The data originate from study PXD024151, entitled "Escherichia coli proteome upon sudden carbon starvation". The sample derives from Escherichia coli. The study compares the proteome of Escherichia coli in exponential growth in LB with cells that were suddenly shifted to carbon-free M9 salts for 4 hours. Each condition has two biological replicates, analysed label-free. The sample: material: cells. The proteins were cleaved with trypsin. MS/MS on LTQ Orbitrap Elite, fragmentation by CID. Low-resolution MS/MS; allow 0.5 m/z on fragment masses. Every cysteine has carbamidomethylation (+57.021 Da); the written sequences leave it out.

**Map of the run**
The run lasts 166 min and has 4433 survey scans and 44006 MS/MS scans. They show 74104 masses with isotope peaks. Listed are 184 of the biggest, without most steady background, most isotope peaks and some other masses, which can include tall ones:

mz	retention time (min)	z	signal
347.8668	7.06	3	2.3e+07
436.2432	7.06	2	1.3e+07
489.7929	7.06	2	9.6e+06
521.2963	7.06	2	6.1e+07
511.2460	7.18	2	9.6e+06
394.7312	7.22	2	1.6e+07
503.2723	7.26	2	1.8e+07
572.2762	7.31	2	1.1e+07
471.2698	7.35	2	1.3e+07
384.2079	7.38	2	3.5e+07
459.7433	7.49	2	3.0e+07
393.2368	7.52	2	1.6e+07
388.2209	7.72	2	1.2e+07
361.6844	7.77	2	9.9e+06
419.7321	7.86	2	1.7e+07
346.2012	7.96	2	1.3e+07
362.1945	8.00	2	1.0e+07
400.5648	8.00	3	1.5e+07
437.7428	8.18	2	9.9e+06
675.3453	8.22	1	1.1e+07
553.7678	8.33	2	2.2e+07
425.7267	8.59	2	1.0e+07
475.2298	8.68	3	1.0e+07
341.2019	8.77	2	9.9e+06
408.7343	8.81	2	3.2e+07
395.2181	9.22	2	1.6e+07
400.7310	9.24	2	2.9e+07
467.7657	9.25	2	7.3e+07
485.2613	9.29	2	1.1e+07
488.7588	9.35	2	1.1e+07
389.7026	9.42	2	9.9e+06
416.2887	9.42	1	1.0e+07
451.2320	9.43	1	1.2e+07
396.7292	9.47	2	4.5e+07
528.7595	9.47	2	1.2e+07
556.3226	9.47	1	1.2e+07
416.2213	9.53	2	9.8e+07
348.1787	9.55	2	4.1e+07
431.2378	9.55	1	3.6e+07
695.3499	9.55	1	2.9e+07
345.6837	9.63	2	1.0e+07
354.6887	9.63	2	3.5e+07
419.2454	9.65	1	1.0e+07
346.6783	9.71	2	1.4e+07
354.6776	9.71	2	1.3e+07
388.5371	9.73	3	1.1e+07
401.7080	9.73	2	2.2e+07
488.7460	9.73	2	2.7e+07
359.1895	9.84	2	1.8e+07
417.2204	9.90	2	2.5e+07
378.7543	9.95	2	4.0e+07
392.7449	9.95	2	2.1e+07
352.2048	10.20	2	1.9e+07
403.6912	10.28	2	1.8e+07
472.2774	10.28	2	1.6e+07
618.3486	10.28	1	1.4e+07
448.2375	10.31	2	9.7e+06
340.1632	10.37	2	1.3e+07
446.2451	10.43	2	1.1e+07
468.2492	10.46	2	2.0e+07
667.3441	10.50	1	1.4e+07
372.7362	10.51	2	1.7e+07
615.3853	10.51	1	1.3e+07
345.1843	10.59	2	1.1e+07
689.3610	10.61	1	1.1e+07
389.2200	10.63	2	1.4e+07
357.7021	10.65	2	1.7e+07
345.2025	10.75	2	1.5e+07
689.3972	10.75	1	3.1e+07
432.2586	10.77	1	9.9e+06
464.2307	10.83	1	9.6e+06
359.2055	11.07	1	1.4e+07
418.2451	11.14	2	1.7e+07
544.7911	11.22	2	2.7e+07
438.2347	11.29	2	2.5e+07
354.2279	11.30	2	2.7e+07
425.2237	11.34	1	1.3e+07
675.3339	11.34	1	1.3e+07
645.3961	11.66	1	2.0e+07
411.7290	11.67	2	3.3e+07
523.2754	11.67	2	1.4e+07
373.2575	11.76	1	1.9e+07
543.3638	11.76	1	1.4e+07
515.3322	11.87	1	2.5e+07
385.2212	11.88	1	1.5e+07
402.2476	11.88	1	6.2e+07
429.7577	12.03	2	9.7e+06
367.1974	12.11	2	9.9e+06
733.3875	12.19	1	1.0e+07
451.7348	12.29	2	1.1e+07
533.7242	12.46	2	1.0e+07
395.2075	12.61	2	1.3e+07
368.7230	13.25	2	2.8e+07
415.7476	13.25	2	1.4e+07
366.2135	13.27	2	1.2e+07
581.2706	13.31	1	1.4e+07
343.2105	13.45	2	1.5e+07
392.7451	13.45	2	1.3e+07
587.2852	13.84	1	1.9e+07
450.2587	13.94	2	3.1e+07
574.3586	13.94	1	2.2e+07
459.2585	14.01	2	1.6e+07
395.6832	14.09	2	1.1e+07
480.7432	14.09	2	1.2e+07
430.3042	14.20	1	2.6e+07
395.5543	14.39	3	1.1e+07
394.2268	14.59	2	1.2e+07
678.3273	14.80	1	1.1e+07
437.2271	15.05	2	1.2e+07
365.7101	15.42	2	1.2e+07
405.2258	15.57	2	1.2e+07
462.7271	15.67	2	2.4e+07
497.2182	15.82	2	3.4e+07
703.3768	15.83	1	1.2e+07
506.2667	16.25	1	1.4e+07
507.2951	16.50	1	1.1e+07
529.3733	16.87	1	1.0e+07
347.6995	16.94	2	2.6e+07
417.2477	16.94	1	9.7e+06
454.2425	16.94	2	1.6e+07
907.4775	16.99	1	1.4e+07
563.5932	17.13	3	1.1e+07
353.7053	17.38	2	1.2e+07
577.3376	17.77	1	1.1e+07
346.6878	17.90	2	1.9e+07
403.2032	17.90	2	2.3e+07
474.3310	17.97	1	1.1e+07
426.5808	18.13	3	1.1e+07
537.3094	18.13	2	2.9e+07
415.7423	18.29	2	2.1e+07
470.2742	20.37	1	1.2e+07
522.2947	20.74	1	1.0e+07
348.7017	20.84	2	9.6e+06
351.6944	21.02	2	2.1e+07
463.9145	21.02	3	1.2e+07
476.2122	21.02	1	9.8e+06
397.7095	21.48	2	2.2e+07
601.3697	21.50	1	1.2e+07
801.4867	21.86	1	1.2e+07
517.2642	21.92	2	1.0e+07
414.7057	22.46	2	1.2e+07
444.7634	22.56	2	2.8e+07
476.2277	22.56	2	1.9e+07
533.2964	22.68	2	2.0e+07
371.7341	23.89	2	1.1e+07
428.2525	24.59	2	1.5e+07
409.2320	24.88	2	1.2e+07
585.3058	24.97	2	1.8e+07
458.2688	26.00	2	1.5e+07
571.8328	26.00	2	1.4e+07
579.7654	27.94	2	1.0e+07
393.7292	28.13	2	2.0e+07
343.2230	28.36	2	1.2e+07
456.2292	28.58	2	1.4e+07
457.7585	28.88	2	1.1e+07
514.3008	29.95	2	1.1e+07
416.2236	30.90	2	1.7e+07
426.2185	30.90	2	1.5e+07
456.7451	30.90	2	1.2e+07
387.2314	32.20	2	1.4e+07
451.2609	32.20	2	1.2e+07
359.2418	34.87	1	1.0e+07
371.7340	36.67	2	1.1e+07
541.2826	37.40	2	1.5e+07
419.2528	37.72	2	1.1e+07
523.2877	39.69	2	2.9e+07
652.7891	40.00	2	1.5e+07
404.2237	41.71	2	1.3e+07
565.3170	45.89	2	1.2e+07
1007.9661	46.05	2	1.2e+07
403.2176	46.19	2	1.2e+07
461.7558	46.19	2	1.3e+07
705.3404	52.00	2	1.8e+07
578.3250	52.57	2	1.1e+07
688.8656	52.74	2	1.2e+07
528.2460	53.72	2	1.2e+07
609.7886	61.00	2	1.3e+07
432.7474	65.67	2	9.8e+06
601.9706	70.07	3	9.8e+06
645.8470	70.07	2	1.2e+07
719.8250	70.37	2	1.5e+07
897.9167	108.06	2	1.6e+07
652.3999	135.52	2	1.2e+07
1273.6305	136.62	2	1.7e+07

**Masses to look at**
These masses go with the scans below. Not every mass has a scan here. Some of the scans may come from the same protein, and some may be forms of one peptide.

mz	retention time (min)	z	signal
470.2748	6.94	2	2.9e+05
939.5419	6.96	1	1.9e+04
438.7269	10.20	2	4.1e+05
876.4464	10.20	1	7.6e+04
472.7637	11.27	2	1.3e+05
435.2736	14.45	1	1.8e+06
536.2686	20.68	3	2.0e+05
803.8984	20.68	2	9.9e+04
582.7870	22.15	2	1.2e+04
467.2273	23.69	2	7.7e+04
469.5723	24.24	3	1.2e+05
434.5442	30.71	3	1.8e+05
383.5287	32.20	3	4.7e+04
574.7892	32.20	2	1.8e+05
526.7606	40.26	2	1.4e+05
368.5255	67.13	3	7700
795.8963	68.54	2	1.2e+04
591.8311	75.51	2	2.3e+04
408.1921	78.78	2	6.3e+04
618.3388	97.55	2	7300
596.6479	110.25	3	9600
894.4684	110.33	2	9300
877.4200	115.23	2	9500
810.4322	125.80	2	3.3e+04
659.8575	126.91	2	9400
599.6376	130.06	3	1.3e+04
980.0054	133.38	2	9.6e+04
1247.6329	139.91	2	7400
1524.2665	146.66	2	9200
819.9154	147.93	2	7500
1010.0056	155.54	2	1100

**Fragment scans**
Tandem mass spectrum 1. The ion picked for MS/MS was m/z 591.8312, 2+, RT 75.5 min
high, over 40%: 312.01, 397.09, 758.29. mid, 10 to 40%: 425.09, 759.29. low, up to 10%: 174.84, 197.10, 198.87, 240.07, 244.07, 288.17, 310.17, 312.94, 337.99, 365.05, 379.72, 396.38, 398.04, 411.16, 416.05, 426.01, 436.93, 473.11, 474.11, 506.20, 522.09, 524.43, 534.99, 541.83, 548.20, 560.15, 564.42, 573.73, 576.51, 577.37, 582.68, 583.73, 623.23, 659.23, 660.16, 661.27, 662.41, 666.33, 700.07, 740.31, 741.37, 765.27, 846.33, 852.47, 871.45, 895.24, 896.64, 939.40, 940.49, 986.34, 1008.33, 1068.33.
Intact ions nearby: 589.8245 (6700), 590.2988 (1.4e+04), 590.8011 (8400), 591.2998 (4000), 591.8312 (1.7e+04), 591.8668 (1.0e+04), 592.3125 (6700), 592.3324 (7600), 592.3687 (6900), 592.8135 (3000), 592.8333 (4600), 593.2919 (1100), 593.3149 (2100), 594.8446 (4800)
Sequence: (+26)-LGDLPTSGQIR 0.90
Protein: DNA-directed RNA polymerase subunit beta (rpoB, P0A8V4)
Identified fragments: b2+ 197.10; b3+ 312.01; a4+ 397.09; b4+ 425.09; b4+ 13C 426.01; y4+ 473.11; y4+ 13C 474.11; y5+ 560.15; p-H2O++ 582.68; y6+ 661.27; y6+ 13C 662.41; y7-H2O+ 740.31; y7-NH3+ 741.37; y7+ 758.29; y7+ 13C 759.29; y9+ 986.34; b10+ 1008.33

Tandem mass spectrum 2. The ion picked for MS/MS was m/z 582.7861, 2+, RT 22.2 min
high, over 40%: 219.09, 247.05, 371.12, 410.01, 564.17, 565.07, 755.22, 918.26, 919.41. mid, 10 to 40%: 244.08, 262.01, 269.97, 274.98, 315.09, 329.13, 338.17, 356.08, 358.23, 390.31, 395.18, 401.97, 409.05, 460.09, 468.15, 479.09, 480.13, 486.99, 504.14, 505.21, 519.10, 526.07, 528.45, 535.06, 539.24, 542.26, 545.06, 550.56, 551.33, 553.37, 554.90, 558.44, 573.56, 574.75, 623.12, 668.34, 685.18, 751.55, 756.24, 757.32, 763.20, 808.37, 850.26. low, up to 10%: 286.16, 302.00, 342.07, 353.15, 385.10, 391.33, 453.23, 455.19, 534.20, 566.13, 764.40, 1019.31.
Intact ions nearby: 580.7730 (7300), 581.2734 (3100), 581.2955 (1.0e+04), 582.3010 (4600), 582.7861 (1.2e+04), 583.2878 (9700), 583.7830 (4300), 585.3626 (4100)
Sequence: M(ox)VYSYTEKK 0.99
Protein: DNA-directed RNA polymerase subunit beta (rpoB, P0A8V4)
Identified fragments: a2+ 219.09; b2+ 247.05; y2+ 274.98; b3+ 410.01; b4-H2O+ 479.09; y4+ 505.21; p-H2O++ 573.56; y5+ 668.34; y6+ 755.22; y7+ 918.26; y7+ 13C 919.41

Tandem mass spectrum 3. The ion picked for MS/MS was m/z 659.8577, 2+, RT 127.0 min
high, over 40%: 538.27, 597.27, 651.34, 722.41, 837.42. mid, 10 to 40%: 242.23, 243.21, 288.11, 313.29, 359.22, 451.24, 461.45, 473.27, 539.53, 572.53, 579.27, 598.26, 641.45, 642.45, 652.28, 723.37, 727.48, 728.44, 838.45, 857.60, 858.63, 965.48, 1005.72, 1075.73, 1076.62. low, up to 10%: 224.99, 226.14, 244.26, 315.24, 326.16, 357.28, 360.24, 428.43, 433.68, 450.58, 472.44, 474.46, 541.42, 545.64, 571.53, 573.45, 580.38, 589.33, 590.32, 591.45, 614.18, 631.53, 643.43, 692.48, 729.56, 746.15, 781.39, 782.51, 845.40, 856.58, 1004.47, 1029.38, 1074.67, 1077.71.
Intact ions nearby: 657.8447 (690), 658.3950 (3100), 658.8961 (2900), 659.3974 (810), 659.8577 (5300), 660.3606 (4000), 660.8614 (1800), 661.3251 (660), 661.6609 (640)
Sequence: (pyro)-QEIKDALSYLR 0.99
Protein: DNA helicase II (uvrD, P03018)
Identified fragments: y2+ 288.11; y3+ 451.24; y4+ 538.27; b5-H2O+ 579.27; b5+ 597.27; b5+ 13C 598.26; y5+ 651.34; y5+ 13C 652.28; y6+ 722.41; y6+ 13C 723.37; b7+ 781.39; y7+ 837.42; y7+ 13C 838.45; y8+ 965.48

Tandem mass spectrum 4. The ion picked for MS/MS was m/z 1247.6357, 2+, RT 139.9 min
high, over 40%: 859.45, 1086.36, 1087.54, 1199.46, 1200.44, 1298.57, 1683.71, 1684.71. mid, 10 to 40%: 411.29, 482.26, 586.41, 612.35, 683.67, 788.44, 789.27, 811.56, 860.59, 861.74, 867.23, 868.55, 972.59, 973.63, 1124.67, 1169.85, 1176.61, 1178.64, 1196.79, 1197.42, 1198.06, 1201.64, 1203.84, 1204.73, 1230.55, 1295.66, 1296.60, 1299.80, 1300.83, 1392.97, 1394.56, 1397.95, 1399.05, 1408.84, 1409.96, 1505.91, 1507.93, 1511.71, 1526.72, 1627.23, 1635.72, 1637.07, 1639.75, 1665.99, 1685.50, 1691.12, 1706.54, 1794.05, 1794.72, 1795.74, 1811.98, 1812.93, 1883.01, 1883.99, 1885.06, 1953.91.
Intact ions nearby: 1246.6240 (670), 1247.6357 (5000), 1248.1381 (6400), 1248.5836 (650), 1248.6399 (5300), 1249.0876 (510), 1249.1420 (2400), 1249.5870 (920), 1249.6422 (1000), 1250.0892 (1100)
Sequence: LNEALAAQGDNVVINLASDEYFK 0.99
Protein: UPF0246 protein YaaA (yaaA, Q8XA76)
Identified fragments: b4-NH3+ 411.29; y4+ 586.41; b6+ 612.35; y6+ 788.44; y6+ 13C 789.27; b8+ 811.56; y7+ 859.45; y7+ 13C 860.59; b9+ 868.55; y8+ 972.59; y8+ 13C 973.63; y9+ 1086.36; y9+ 13C 1087.54; b12-H2O+ 1178.64; b12+ 1196.79; y10+ 1199.46; y10+ 13C 1200.44; b13+ 1295.66; b13+ 13C 1296.60; y11+ 1298.57; b14+ 1408.84; y13+ 1511.71; b16+ 1635.72; y15+ 1683.71; y15+ 13C 1684.71; b18+ 1794.05; y16-NH3+ 1794.72; y16-NH3+ 13C 1795.74; y16+ 1811.98; y16+ 13C 1812.93; y17+ 1883.01; y17+ 13C 1883.99; y18+ 1953.91

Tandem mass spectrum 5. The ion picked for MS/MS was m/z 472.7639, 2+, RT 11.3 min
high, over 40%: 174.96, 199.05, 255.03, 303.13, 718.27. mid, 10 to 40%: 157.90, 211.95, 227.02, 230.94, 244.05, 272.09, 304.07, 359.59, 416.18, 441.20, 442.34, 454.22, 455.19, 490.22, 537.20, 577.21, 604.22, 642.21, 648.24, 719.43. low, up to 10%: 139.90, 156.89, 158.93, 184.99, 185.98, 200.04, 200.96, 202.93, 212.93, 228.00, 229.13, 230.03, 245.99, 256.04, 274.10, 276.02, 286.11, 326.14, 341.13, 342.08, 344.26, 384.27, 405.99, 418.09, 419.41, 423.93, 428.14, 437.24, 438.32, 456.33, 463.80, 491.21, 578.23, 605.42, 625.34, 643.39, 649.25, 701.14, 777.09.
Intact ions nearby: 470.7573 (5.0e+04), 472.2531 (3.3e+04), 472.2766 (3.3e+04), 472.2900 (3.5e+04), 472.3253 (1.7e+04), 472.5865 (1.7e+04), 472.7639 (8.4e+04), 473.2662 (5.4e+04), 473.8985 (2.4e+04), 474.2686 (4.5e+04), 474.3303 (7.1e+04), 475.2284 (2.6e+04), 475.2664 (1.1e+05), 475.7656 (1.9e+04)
Sequence: ILNGEDKR 0.99
Protein: Phospho-2-dehydro-3-deoxyheptonate aldolase, Trp-sensitive (aroH, P00887)
Identified fragments: y1+ 174.96; a2+ 199.05; b2+ 227.02; y4++ 274.10; y2-NH3+ 286.11; y2+ 303.13; b3+ 341.13; y6++ 359.59; y7++ 416.18; y3+ 418.09; p-H2O++ 463.80; y5+ 604.22; y5+ 13C 605.42; b6+ 642.21; b6+ 13C 643.39; y6+ 718.27; y6+ 13C 719.43

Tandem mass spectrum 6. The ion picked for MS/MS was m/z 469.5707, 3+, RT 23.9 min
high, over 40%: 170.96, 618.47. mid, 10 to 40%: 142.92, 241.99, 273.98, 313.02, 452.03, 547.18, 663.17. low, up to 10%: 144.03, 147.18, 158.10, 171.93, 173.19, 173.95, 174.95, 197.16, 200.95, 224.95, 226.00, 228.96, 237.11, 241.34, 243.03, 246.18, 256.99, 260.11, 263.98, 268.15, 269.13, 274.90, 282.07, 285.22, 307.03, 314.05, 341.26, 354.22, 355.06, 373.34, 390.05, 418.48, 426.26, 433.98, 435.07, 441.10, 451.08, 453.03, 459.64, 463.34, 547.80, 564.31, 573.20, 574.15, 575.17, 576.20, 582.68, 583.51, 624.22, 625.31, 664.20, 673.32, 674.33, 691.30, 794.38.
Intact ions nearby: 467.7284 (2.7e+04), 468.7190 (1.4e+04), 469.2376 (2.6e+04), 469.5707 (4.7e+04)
Sequence: GLISDPDLNGSYR 0.60; or anything else 0.40
Protein: Phospho-2-dehydro-3-deoxyheptonate aldolase, Trp-sensitive (aroH, P00887), if the peptide is right
Identified fragments: a2+ or b3++ 142.92; b2+ 170.96; y1+ 174.95; y4++ 241.99; y11++ 618.47

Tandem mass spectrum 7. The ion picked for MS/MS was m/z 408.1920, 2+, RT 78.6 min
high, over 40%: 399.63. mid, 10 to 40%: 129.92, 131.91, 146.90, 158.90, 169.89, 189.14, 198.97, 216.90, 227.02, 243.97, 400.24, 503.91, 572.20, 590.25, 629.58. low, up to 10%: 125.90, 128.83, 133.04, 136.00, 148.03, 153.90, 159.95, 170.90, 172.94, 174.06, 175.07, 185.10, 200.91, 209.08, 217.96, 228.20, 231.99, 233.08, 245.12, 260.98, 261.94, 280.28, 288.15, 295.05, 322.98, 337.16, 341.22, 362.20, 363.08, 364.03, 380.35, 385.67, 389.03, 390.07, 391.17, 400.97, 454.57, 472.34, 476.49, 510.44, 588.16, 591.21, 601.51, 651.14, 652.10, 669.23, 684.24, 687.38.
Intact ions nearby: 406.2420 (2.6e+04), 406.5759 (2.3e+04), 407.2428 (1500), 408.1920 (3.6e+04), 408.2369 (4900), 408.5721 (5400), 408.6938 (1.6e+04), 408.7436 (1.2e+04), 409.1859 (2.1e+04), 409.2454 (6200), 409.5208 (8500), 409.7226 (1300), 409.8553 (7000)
Sequence: MADVHDK 0.85; or anything else 0.15
Protein: DNA mismatch endonuclease Vsr (vsr, P09184)
Identified fragments: y1-NH3+ 129.92; y1+ 146.90; a2+ 175.07; y2-H2O+ 243.97; y2+ 261.94; b6-H2O+ 651.14; b6+ 669.23; y6+ 684.24

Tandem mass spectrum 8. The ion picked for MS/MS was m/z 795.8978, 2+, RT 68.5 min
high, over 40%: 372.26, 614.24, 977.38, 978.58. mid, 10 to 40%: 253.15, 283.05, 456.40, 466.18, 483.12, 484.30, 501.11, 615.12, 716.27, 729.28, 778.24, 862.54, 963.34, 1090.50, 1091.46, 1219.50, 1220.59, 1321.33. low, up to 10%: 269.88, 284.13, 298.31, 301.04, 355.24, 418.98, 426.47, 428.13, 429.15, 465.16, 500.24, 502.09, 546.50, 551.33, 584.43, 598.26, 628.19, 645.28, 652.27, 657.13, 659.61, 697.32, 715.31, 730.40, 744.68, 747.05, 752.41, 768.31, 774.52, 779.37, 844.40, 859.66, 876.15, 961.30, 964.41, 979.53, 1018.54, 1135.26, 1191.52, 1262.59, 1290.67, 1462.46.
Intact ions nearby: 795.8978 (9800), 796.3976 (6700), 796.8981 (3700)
Sequence: LRGETASFDIEAN(-nh3)GK 0.75; or anything else 0.25
Protein: DNA-directed RNA polymerase subunit beta (rpoB, P0A8V4), if the peptide is right
Identified fragments: b2-NH3+ 253.15; y3-H2O+ 283.05; y3+ 301.04; y4+ 372.26; a4+ 428.13; y5-H2O+ 483.12; y5+ 501.11; y5+ 13C 502.09; y6+ 614.24; y6+ 13C 615.12; b6+ 628.19; b7-H2O+ 697.32; b7+ 715.31; y7+ 729.28; y7+ 13C 730.40; b8-H2O+ 844.40; b8+ 862.54; y9+ 963.34; y9+ 13C 964.41; b9+ 977.38; b9+ 13C 978.58; b10+ 1090.50; a11+ 1191.52; b11+ 1219.50; b11+ 13C 1220.59; a12+ 1262.59; b12+ 1290.67; y13+ 1321.33

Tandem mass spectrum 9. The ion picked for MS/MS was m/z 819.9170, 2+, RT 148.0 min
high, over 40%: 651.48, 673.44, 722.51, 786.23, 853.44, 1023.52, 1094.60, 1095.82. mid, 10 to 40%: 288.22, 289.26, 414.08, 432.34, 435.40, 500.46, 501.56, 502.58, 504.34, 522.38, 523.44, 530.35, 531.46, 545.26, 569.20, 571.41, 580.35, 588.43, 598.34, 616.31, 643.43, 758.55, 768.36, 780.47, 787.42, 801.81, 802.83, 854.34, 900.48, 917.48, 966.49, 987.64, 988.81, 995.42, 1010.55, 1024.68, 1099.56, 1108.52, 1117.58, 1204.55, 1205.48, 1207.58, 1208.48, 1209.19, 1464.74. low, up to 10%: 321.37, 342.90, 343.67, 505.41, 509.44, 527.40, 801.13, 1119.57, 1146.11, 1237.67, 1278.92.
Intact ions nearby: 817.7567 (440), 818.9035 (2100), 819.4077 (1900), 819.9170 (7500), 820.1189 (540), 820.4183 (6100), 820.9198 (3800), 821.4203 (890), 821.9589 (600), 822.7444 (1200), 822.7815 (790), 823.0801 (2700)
Sequence: N(deam)GSTAIAGIMAESFLR 0.98
Protein: Phospho-2-dehydro-3-deoxyheptonate aldolase, Trp-sensitive (aroH, P00887)
Identified fragments: y2+ 288.22; b5+ 432.34; y3+ 435.40; y4-H2O+ 504.34; y4+ 522.38; b6+ 545.26; b7-H2O+ 598.34; b7+ 616.31; y5+ 651.48; b8+ 673.44; y6+ 722.51; b9-H2O+ 768.36; y7+ 853.44; y7+ 13C 854.34; b10-NH3+ 900.48; b10+ 917.48; y8+ 966.49; y9+ 1023.52; y9+ 13C 1024.68; y10+ 1094.60; b12-H2O+ 1099.56; b12+ 1117.58; b13+ 1204.55; y11+ 1207.58; y11+ 13C 1208.48; b15+ 1464.74

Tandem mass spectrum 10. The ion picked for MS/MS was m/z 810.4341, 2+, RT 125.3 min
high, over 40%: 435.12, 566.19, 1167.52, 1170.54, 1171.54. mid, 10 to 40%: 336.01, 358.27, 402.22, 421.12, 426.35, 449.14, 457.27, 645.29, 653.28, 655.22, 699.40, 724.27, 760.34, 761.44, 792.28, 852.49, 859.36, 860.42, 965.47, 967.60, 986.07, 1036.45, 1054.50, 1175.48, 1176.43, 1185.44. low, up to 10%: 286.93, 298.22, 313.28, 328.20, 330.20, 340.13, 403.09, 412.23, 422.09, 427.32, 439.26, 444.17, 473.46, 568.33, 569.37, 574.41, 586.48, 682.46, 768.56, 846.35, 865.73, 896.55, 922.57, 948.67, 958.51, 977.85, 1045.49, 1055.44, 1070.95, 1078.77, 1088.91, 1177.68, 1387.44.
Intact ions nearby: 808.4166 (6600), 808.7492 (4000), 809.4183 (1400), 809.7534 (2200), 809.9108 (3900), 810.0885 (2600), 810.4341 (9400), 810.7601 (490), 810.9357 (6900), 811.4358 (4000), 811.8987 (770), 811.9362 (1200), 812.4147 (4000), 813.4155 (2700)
Sequence: VLEEALLQASMPYR 0.99
Protein: DNA helicase II (uvrD, P03018)
Identified fragments: y3+ 435.12; y4+ 566.19; y5+ 653.28; b6+ 655.22; y6+ 724.27; b7+ 768.56; y7+ 852.49; b8+ 896.55; y8+ 965.47; b9+ 967.60; b10-H2O+ 1036.45; b10+ 1054.50; b10+ 13C 1055.44; b11-H2O+ 1167.52; b11+ 1185.44

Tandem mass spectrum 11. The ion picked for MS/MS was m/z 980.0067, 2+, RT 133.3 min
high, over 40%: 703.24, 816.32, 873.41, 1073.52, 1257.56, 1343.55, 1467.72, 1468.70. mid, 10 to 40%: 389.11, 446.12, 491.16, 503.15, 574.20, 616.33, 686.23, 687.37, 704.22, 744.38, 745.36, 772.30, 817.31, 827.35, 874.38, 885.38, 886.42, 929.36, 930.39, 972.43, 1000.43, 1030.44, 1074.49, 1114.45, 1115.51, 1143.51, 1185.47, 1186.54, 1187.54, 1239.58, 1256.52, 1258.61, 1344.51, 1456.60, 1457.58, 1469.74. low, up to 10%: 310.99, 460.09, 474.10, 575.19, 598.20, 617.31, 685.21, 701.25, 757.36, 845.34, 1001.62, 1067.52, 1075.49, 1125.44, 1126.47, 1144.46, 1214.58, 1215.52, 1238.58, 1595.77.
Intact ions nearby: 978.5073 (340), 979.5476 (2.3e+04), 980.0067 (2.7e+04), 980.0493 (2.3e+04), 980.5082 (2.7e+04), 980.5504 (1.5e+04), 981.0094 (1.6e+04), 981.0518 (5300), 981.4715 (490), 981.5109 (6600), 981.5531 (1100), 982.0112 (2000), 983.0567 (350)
Sequence: STSNILSAANALIENNNGR 0.99
Protein: DNA helicase II (uvrD, P03018)
Identified fragments: y4+ 460.09; b5+ 503.15; y5+ 574.20; y5+ 13C 575.19; b6-H2O+ 598.20; b6+ 616.33; b6+ 13C 617.31; b7-H2O+ or y6-H2O+ 685.21; b7-NH3+ 686.23; y6+ or b7+ 703.24; b8-NH3+ 757.36; y7+ 816.32; y7+ 13C 817.31; b9-H2O+ 827.35; b9+ 845.34; y8+ 929.36; y8+ 13C 930.39; y9+ 1000.43; y9+ 13C 1001.62; b11+ 1030.44; y10+ 1114.45; y10+ 13C 1115.51; b12-H2O+ 1125.44; b12+ 1143.51; b12+ 13C 1144.46; y11+ 1185.47; b13-H2O+ 1238.58; b13-NH3+ 1239.58; y12+ 1256.52; y13+ 1343.55; y13+ 13C 1344.51; y14+ 1456.60; y14+ 13C 1457.58; b16-H2O+ 1595.77

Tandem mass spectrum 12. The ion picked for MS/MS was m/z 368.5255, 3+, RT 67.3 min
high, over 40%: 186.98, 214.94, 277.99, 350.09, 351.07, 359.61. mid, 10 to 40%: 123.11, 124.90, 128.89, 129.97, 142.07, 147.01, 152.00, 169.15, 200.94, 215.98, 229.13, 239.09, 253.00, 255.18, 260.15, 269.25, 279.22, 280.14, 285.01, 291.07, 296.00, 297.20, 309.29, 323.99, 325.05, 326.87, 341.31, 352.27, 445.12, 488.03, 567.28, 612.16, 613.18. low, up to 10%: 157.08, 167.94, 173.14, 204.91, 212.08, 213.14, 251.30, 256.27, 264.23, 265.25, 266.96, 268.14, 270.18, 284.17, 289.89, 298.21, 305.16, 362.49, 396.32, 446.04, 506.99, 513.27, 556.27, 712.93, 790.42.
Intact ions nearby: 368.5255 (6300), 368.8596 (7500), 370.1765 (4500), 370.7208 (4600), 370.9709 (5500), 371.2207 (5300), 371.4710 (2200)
Sequence: LTVPHYDMK 0.99
Protein: 2-amino-4-hydroxy-6-hydroxymethyldihydropteridine pyrophosphokinase (folK, P26281)
Identified fragments: y1-H2O+ 128.89; y1+ 147.01; a2+ 186.98; b2+ 214.94; y6+++ 264.23; y2+ 277.99; b3-H2O+ 296.00; p-H2O+++ 362.49; y7++ 445.12; y4+ 556.27; y6+ 790.42

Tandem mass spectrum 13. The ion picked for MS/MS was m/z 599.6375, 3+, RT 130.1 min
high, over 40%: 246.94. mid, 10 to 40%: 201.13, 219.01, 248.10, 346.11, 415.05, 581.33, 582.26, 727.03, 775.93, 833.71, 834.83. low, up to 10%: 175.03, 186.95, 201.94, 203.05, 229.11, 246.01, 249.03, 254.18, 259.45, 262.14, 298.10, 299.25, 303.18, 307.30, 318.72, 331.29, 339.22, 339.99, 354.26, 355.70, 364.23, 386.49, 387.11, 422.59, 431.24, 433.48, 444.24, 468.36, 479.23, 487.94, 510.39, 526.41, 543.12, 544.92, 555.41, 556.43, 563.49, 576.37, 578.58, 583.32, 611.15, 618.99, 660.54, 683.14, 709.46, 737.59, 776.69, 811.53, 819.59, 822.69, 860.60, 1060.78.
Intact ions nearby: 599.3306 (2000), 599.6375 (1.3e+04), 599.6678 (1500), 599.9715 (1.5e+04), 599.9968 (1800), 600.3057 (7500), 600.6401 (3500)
Sequence: MDVSYLLDSLNDKQR 0.99
Protein: DNA helicase II (uvrD, P03018)
Identified fragments: a2+ 219.01; b2+ 246.94; y2+ 303.18; b3+ 346.11; b4+ 433.48; y9++ 544.92; y5+ 660.54; y11++ 683.14; b6+ 709.46; y13++ 775.93; b7+ 822.69; y14++ 833.71; y7+ 860.60

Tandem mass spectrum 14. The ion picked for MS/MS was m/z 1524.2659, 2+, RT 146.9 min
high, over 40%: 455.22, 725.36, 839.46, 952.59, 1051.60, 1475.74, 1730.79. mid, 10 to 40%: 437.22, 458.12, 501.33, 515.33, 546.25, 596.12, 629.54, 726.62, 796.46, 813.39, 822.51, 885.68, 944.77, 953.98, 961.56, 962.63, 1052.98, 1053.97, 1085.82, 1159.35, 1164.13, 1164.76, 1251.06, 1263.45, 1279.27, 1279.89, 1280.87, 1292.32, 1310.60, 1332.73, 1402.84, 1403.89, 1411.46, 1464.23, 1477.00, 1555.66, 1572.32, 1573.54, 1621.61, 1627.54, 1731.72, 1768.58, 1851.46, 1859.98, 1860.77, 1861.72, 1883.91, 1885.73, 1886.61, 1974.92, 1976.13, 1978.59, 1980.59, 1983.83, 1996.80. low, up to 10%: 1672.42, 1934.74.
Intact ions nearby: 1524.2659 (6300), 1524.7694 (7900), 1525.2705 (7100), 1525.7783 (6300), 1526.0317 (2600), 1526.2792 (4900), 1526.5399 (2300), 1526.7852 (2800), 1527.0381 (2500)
Sequence: INPIEDMPYDEN(-nh3)GTPVDIVLNPLGVPSR 0.40; or anything else 0.60
Protein: DNA-directed RNA polymerase subunit beta (rpoB, P0A8V4), if the peptide is right
Identified fragments: y4+ 458.12; y5+ 515.33; y7+ 725.36; b7-NH3+ 796.46; b7+ 813.39; y8+ 839.46; y9+ 952.59; y10+ 1051.60; y11+ 1164.76; y12+ 1279.89; y12+ 13C 1280.87; y14+ 1475.74; b14-NH3+ 1555.66; y17+ 1730.79; y17+ 13C 1731.72; b16+ 1768.58; y18+ 1859.98; b17+ 1883.91; y19+ 1974.92; b18+ 1996.80

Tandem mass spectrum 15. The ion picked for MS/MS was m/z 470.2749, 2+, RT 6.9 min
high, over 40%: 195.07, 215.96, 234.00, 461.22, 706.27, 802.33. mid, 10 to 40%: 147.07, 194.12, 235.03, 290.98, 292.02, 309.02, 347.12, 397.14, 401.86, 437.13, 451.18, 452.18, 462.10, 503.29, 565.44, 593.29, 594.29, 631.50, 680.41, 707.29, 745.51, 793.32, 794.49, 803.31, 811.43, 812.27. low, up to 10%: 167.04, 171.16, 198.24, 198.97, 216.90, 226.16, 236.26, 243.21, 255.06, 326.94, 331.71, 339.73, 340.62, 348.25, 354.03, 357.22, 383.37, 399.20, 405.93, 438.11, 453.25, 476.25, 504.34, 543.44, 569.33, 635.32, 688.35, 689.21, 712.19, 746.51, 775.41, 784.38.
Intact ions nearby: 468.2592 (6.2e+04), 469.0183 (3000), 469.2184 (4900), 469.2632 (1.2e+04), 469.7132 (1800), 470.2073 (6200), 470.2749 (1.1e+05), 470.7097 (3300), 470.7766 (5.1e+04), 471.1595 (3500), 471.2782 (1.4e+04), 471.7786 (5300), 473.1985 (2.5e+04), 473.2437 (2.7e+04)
Sequence: HGNKGVISK 0.99
Protein: DNA-directed RNA polymerase subunit beta (rpoB, P0A8V4)
Identified fragments: y1+ 147.07; a2+ 167.04; b2+ 195.07; y2+ 234.00; b3-H2O+ 290.98; b3+ 309.02; y3+ 347.12; y8++ 401.86; b4+ 437.13; p-H2O++ 461.22; b5-H2O+ 476.25; y5+ 503.29; b6+ 593.29; b6+ 13C 594.29; y6+ 631.50; b7-H2O+ 688.35; b7-NH3+ 689.21; b7+ 706.27; b7+ 13C 707.29; y7+ 745.51; y7+ 13C 746.51; b8-H2O+ 775.41; y8-H2O+ 784.38; b8+ 793.32; y8+ 802.33; y8+ 13C 803.31

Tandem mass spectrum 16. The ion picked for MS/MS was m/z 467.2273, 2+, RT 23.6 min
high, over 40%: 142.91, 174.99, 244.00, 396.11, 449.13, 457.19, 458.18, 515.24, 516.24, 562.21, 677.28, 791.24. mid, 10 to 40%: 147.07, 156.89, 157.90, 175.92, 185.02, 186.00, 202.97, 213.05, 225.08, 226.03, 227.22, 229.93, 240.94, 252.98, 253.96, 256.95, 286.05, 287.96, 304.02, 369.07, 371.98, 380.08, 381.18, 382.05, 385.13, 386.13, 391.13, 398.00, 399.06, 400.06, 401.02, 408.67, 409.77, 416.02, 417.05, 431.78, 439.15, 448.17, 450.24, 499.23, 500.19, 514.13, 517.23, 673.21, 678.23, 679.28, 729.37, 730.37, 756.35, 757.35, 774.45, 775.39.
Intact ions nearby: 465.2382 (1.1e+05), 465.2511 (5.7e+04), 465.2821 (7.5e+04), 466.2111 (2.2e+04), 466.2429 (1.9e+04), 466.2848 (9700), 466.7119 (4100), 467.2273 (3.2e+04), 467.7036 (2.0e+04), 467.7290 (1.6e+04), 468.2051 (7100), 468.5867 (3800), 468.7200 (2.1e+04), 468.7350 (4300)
Sequence: AANDGNFPK 0.99
Protein: Cadaverine/lysine antiporter (cadB, P0AAF0)
Identified fragments: b2+ 142.91; y1+ 147.07; y2-H2O+ 226.03; y2+ 244.00; y4++ 252.98; b3+ 256.95; b4+ 371.98; y3+ 391.13; y7++ 396.11; y8++ 431.78; p-H2O++ 458.18; y5+ 562.21; y6+ 677.28; y6+ 13C 678.23; y7+ 791.24

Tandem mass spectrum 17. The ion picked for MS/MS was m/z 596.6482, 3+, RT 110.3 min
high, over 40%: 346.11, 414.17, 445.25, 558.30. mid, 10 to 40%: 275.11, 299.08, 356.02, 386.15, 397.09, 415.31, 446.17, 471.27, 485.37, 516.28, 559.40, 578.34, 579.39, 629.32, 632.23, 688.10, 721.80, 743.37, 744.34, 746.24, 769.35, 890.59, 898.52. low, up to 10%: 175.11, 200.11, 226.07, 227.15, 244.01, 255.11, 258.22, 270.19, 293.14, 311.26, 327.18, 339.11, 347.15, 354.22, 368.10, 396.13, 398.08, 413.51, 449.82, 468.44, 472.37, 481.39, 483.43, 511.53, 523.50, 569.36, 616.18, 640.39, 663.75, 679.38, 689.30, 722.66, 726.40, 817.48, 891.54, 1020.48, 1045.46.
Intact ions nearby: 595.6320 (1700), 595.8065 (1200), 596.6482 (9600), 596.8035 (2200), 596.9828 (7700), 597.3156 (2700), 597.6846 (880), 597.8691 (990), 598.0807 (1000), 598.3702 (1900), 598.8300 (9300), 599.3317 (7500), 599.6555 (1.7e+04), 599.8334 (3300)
Sequence: DKGLPEEEFNALVAQK 0.99
Protein: Protein YhjJ (yhjJ, P37648)
Identified fragments: b2-H2O+ 226.07; b2+ 244.01; y2+ 275.11; y3+ 346.11; a4+ 386.15; b4-H2O+ 396.13; b4-NH3+ 397.09; b4+ 414.17; b4+ 13C 415.31; y4+ 445.25; y4+ 13C 446.17; b8++ 449.82; y5+ 558.30; y5+ 13C 559.40; y6+ 629.32; b6+ 640.39; y12++ 688.10; b13++ 721.80; y7-NH3+ 726.40; y7+ 743.37; b7+ 769.35; y8+ 890.59; y8+ 13C 891.54; b9+ 1045.46

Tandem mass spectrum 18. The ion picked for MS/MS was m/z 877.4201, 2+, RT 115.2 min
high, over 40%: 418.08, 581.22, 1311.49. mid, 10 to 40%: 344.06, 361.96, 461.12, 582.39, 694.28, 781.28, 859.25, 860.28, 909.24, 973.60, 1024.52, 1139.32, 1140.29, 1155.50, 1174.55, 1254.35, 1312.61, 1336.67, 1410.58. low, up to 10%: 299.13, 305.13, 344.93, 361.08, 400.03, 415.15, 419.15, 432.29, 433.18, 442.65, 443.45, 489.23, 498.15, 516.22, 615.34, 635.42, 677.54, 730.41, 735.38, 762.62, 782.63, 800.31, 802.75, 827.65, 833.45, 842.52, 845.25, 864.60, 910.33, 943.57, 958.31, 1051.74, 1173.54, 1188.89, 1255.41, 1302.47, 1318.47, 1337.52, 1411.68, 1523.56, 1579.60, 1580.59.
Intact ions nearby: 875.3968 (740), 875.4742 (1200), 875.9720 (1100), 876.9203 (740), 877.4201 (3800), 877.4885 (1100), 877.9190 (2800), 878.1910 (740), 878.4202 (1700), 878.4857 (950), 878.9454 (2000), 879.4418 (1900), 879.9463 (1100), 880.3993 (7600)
Sequence: VMIVGDDDQSIYGWR 0.99
Protein: DNA helicase II (uvrD, P03018)
Identified fragments: b3+ 344.06; y2+ 361.08; y3-H2O+ 400.03; a4+ 415.15; y3+ 418.08; y3+ 13C 419.15; b4+ 443.45; y4+ 581.22; y4+ 13C 582.39; b6+ 615.34; y5+ 694.28; b7+ 730.41; y13++ 762.62; y6+ 781.28; b8+ 845.25; y7+ 909.24; y7+ 13C 910.33; b9+ 973.60; y8+ 1024.52; y9+ 1139.32; y9+ 13C 1140.29; b11-H2O+ 1155.50; b11+ 1173.54; y10+ 1254.35; y10+ 13C 1255.41; y11+ 1311.49; y11+ 13C 1312.61; b12-H2O+ 1318.47; b12+ 1336.67; b12+ 13C 1337.52; y12+ 1410.58; y12+ 13C 1411.68; y13+ 1523.56; b14+ 1579.60; b14+ 13C 1580.59

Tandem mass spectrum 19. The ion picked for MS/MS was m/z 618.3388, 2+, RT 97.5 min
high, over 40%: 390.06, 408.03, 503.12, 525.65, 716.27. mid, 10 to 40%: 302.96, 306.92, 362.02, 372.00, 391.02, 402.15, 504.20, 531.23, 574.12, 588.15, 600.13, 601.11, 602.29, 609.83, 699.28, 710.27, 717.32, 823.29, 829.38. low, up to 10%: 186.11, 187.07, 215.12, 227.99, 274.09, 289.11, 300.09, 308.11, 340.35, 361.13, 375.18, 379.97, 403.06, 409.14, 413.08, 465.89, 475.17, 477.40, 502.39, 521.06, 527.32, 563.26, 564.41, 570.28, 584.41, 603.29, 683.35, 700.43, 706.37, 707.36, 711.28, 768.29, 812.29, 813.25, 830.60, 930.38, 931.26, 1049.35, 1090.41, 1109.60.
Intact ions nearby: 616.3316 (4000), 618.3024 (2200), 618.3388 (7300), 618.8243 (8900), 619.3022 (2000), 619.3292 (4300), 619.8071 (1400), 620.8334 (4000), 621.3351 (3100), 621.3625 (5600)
Sequence: VSPEIFSTSLR 0.90
Protein: Isoaspartyl peptidase (iaaA, P37595)
Identified fragments: b2+ 187.07; y3+ 375.18; b4+ 413.08; y9++ 525.65; y5+ 563.26; y6+ 710.27; y6+ 13C 711.28; y7+ 823.29; b9-H2O+ 930.38; b9-H2O+ 13C 931.26; y9+ 1049.35

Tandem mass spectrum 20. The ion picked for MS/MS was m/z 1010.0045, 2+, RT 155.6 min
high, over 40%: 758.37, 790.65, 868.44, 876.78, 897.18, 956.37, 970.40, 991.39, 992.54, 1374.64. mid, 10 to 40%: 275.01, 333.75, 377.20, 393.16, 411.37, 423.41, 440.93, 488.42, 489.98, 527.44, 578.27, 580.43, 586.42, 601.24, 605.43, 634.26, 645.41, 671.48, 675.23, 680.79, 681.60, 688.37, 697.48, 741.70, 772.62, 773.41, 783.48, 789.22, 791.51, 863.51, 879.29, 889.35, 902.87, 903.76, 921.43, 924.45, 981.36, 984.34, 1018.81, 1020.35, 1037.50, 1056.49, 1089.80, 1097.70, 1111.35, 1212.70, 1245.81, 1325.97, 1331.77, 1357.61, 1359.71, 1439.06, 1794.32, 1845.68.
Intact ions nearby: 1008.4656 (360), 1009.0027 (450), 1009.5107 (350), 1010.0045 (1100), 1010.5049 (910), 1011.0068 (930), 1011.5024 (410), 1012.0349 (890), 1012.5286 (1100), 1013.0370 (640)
Sequence: (pyro)-QDFLNSLTVEMLNQDLR 0.99
Protein: Protein YhjJ (yhjJ, P37648)
Identified fragments: b5+ 601.24; y5+ 645.41; b6+ 688.37; y6+ 758.37; b7-H2O+ 783.48; y7+ 889.35; y15++ 897.18; y11+ 1331.77; b12-NH3+ 1357.61; b12+ 1374.64

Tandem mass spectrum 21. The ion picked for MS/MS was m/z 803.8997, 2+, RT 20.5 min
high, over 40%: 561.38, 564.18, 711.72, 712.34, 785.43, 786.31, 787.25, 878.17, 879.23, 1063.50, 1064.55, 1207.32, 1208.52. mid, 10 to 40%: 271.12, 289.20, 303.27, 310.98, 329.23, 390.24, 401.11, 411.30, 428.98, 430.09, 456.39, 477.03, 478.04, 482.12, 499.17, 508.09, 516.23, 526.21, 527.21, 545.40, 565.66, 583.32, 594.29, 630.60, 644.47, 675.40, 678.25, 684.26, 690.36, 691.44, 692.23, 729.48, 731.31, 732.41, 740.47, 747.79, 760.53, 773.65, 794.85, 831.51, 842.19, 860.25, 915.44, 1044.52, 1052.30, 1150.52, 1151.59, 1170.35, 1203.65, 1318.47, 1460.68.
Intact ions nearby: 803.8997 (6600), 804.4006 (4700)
Sequence: LASQGSGKWQSSGGEK 0.99
Protein: Biosynthetic arginine decarboxylase (speA, Q8XCX9)
Identified fragments: y4+ 390.24; y5+ 477.03; a6+ 516.23; b6-H2O+ 526.21; b6-NH3+ 527.21; y6+ 564.18; b7-H2O+ 583.32; y7+ 692.23; y14++ 711.72; b8+ 729.48; p-H2O++ 794.85; y8-H2O+ 860.25; y8+ 878.17; b9+ 915.44; y10+ 1063.50; y11+ 1150.52; y12+ 1207.32; y13-NH3+ 1318.47; b15+ 1460.68

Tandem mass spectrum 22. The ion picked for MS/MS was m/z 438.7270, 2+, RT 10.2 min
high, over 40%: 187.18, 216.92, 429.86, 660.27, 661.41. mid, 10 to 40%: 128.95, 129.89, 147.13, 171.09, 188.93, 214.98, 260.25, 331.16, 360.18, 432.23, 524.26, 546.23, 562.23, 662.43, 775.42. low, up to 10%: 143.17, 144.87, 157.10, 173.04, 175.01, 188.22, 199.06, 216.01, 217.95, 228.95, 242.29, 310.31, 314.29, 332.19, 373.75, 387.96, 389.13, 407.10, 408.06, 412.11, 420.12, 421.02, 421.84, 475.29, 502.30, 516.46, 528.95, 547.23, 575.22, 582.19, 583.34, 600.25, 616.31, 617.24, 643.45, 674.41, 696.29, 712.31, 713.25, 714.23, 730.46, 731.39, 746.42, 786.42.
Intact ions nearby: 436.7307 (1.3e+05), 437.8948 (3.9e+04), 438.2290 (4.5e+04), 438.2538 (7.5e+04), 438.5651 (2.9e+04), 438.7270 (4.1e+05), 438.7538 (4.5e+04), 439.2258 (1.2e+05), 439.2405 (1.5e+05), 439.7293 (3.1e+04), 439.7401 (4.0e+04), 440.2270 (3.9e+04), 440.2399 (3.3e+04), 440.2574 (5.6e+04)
Sequence: TDNNTALK 0.99
Protein: Ferric uptake regulation protein (fur, P0A9B1)
Identified fragments: y1+ 147.13; a2+ 188.93; b2-H2O+ 199.06; y4++ or b2+ 216.92; y2+ 260.25; b3+ or y3+ 331.16; p-H2O++ 429.86; y4+ 432.23; y5+ or b5+ 546.23; b6-NH3+ 600.25; b6+ 617.24; y6+ 660.27; y6+ 13C 661.41; b7-H2O+ 712.31; b7-NH3+ 713.25; b7+ 730.46; b7+ 13C 731.39; y7+ 775.42

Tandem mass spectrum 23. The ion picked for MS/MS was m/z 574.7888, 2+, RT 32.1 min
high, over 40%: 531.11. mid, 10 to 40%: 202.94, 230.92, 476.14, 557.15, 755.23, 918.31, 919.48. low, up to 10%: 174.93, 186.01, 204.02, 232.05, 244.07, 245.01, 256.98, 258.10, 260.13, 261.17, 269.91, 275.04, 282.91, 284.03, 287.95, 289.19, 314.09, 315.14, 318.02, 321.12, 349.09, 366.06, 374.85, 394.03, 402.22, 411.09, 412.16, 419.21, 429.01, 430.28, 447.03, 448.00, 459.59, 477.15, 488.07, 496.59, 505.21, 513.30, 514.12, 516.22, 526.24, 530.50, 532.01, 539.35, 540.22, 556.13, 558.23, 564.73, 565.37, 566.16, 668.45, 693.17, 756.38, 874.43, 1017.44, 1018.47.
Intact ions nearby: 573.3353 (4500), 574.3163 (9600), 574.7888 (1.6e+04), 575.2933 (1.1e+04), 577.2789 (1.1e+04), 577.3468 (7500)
Compared with scan 2, this peptide measures about 15.99 Da lighter. Recurring here: scan 2's y2+, y4+, y6+ and y7+. Moved by the same mass: scan 2's b2+ to 230.92, b3+ to 394.03.
Sequence: MVYSYTEKK 0.99
Protein: DNA-directed RNA polymerase subunit beta (rpoB, P0A8V4)
Identified fragments: a2+ 202.94; b2+ 230.92; y2-H2O+ 256.98; y2+ 275.04; b3+ 394.03; y7++ 459.59; y4+ 505.21; y6+ 755.23; y6+ 13C 756.38; y7+ 918.31; y7+ 13C 919.48; y8+ 1017.44; y8+ 13C 1018.47

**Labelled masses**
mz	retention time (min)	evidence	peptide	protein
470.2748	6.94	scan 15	HGNKGVISK	rpoB
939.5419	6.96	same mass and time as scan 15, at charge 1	HGNKGVISK	rpoB
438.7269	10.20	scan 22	TDNNTALK	fur
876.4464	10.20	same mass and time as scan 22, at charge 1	TDNNTALK	fur
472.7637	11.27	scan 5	ILNGEDKR	aroH
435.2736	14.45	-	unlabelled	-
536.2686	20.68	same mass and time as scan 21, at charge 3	LASQGSGKWQSSGGEK	speA
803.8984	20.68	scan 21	LASQGSGKWQSSGGEK	speA
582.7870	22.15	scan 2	M(ox)VYSYTEKK	rpoB
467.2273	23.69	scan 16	AANDGNFPK	cadB
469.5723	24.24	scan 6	GLISDPDLNGSYR (uncertain)	aroH, if the peptide is right
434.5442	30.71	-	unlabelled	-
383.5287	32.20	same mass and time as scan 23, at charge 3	MVYSYTEKK	rpoB
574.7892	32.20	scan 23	MVYSYTEKK	rpoB
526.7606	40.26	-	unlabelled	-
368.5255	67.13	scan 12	LTVPHYDMK	folK
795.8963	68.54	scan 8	LRGETASFDIEAN(-nh3)GK (uncertain)	rpoB, if the peptide is right
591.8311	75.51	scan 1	(+26)-LGDLPTSGQIR	rpoB
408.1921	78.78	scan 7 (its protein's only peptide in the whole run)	MADVHDK	vsr (rests on one peptide)
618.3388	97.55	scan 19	VSPEIFSTSLR	iaaA
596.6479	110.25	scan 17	DKGLPEEEFNALVAQK	yhjJ
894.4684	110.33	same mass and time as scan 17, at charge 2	DKGLPEEEFNALVAQK	yhjJ
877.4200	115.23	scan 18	VMIVGDDDQSIYGWR	uvrD
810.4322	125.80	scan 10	VLEEALLQASMPYR	uvrD
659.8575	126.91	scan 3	(pyro)-QEIKDALSYLR	uvrD
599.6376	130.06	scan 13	MDVSYLLDSLNDKQR	uvrD
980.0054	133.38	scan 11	STSNILSAANALIENNNGR	uvrD
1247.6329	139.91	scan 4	LNEALAAQGDNVVINLASDEYFK	yaaA
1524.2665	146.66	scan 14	INPIEDMPYDEN(-nh3)GTPVDIVLNPLGVPSR (only a guess)	rpoB, if the peptide is right
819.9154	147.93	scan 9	N(deam)GSTAIAGIMAESFLR	aroH
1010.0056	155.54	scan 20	(pyro)-QDFLNSLTVEMLNQDLR	yhjJ

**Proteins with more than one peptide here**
- Scans 1, 2, 15 and 23: 3 peptides of DNA-directed RNA polymerase subunit beta (rpoB, P0A8V4). These scans cover residues 1-9, 1070-1078 and 1201-1211 of its 1342 residues. Scans 8 and 14 may belong here too.
- Scans 3, 10, 11, 13 and 18: 5 peptides of DNA helicase II (uvrD, P03018). These scans cover residues 1-15, 243-257, 285-303, 362-375 and 386-396 of its 720 residues.
- Scans 5 and 9: 2 peptides of Phospho-2-dehydro-3-deoxyheptonate aldolase, Trp-sensitive (aroH, P00887). These scans cover residues 45-52 and 290-305 of its 348 residues. Scan 6 may belong here too.
- Scans 17 and 20: 2 peptides of Protein YhjJ (yhjJ, P37648). These scans cover residues 363-378 and 422-438 of its 498 residues.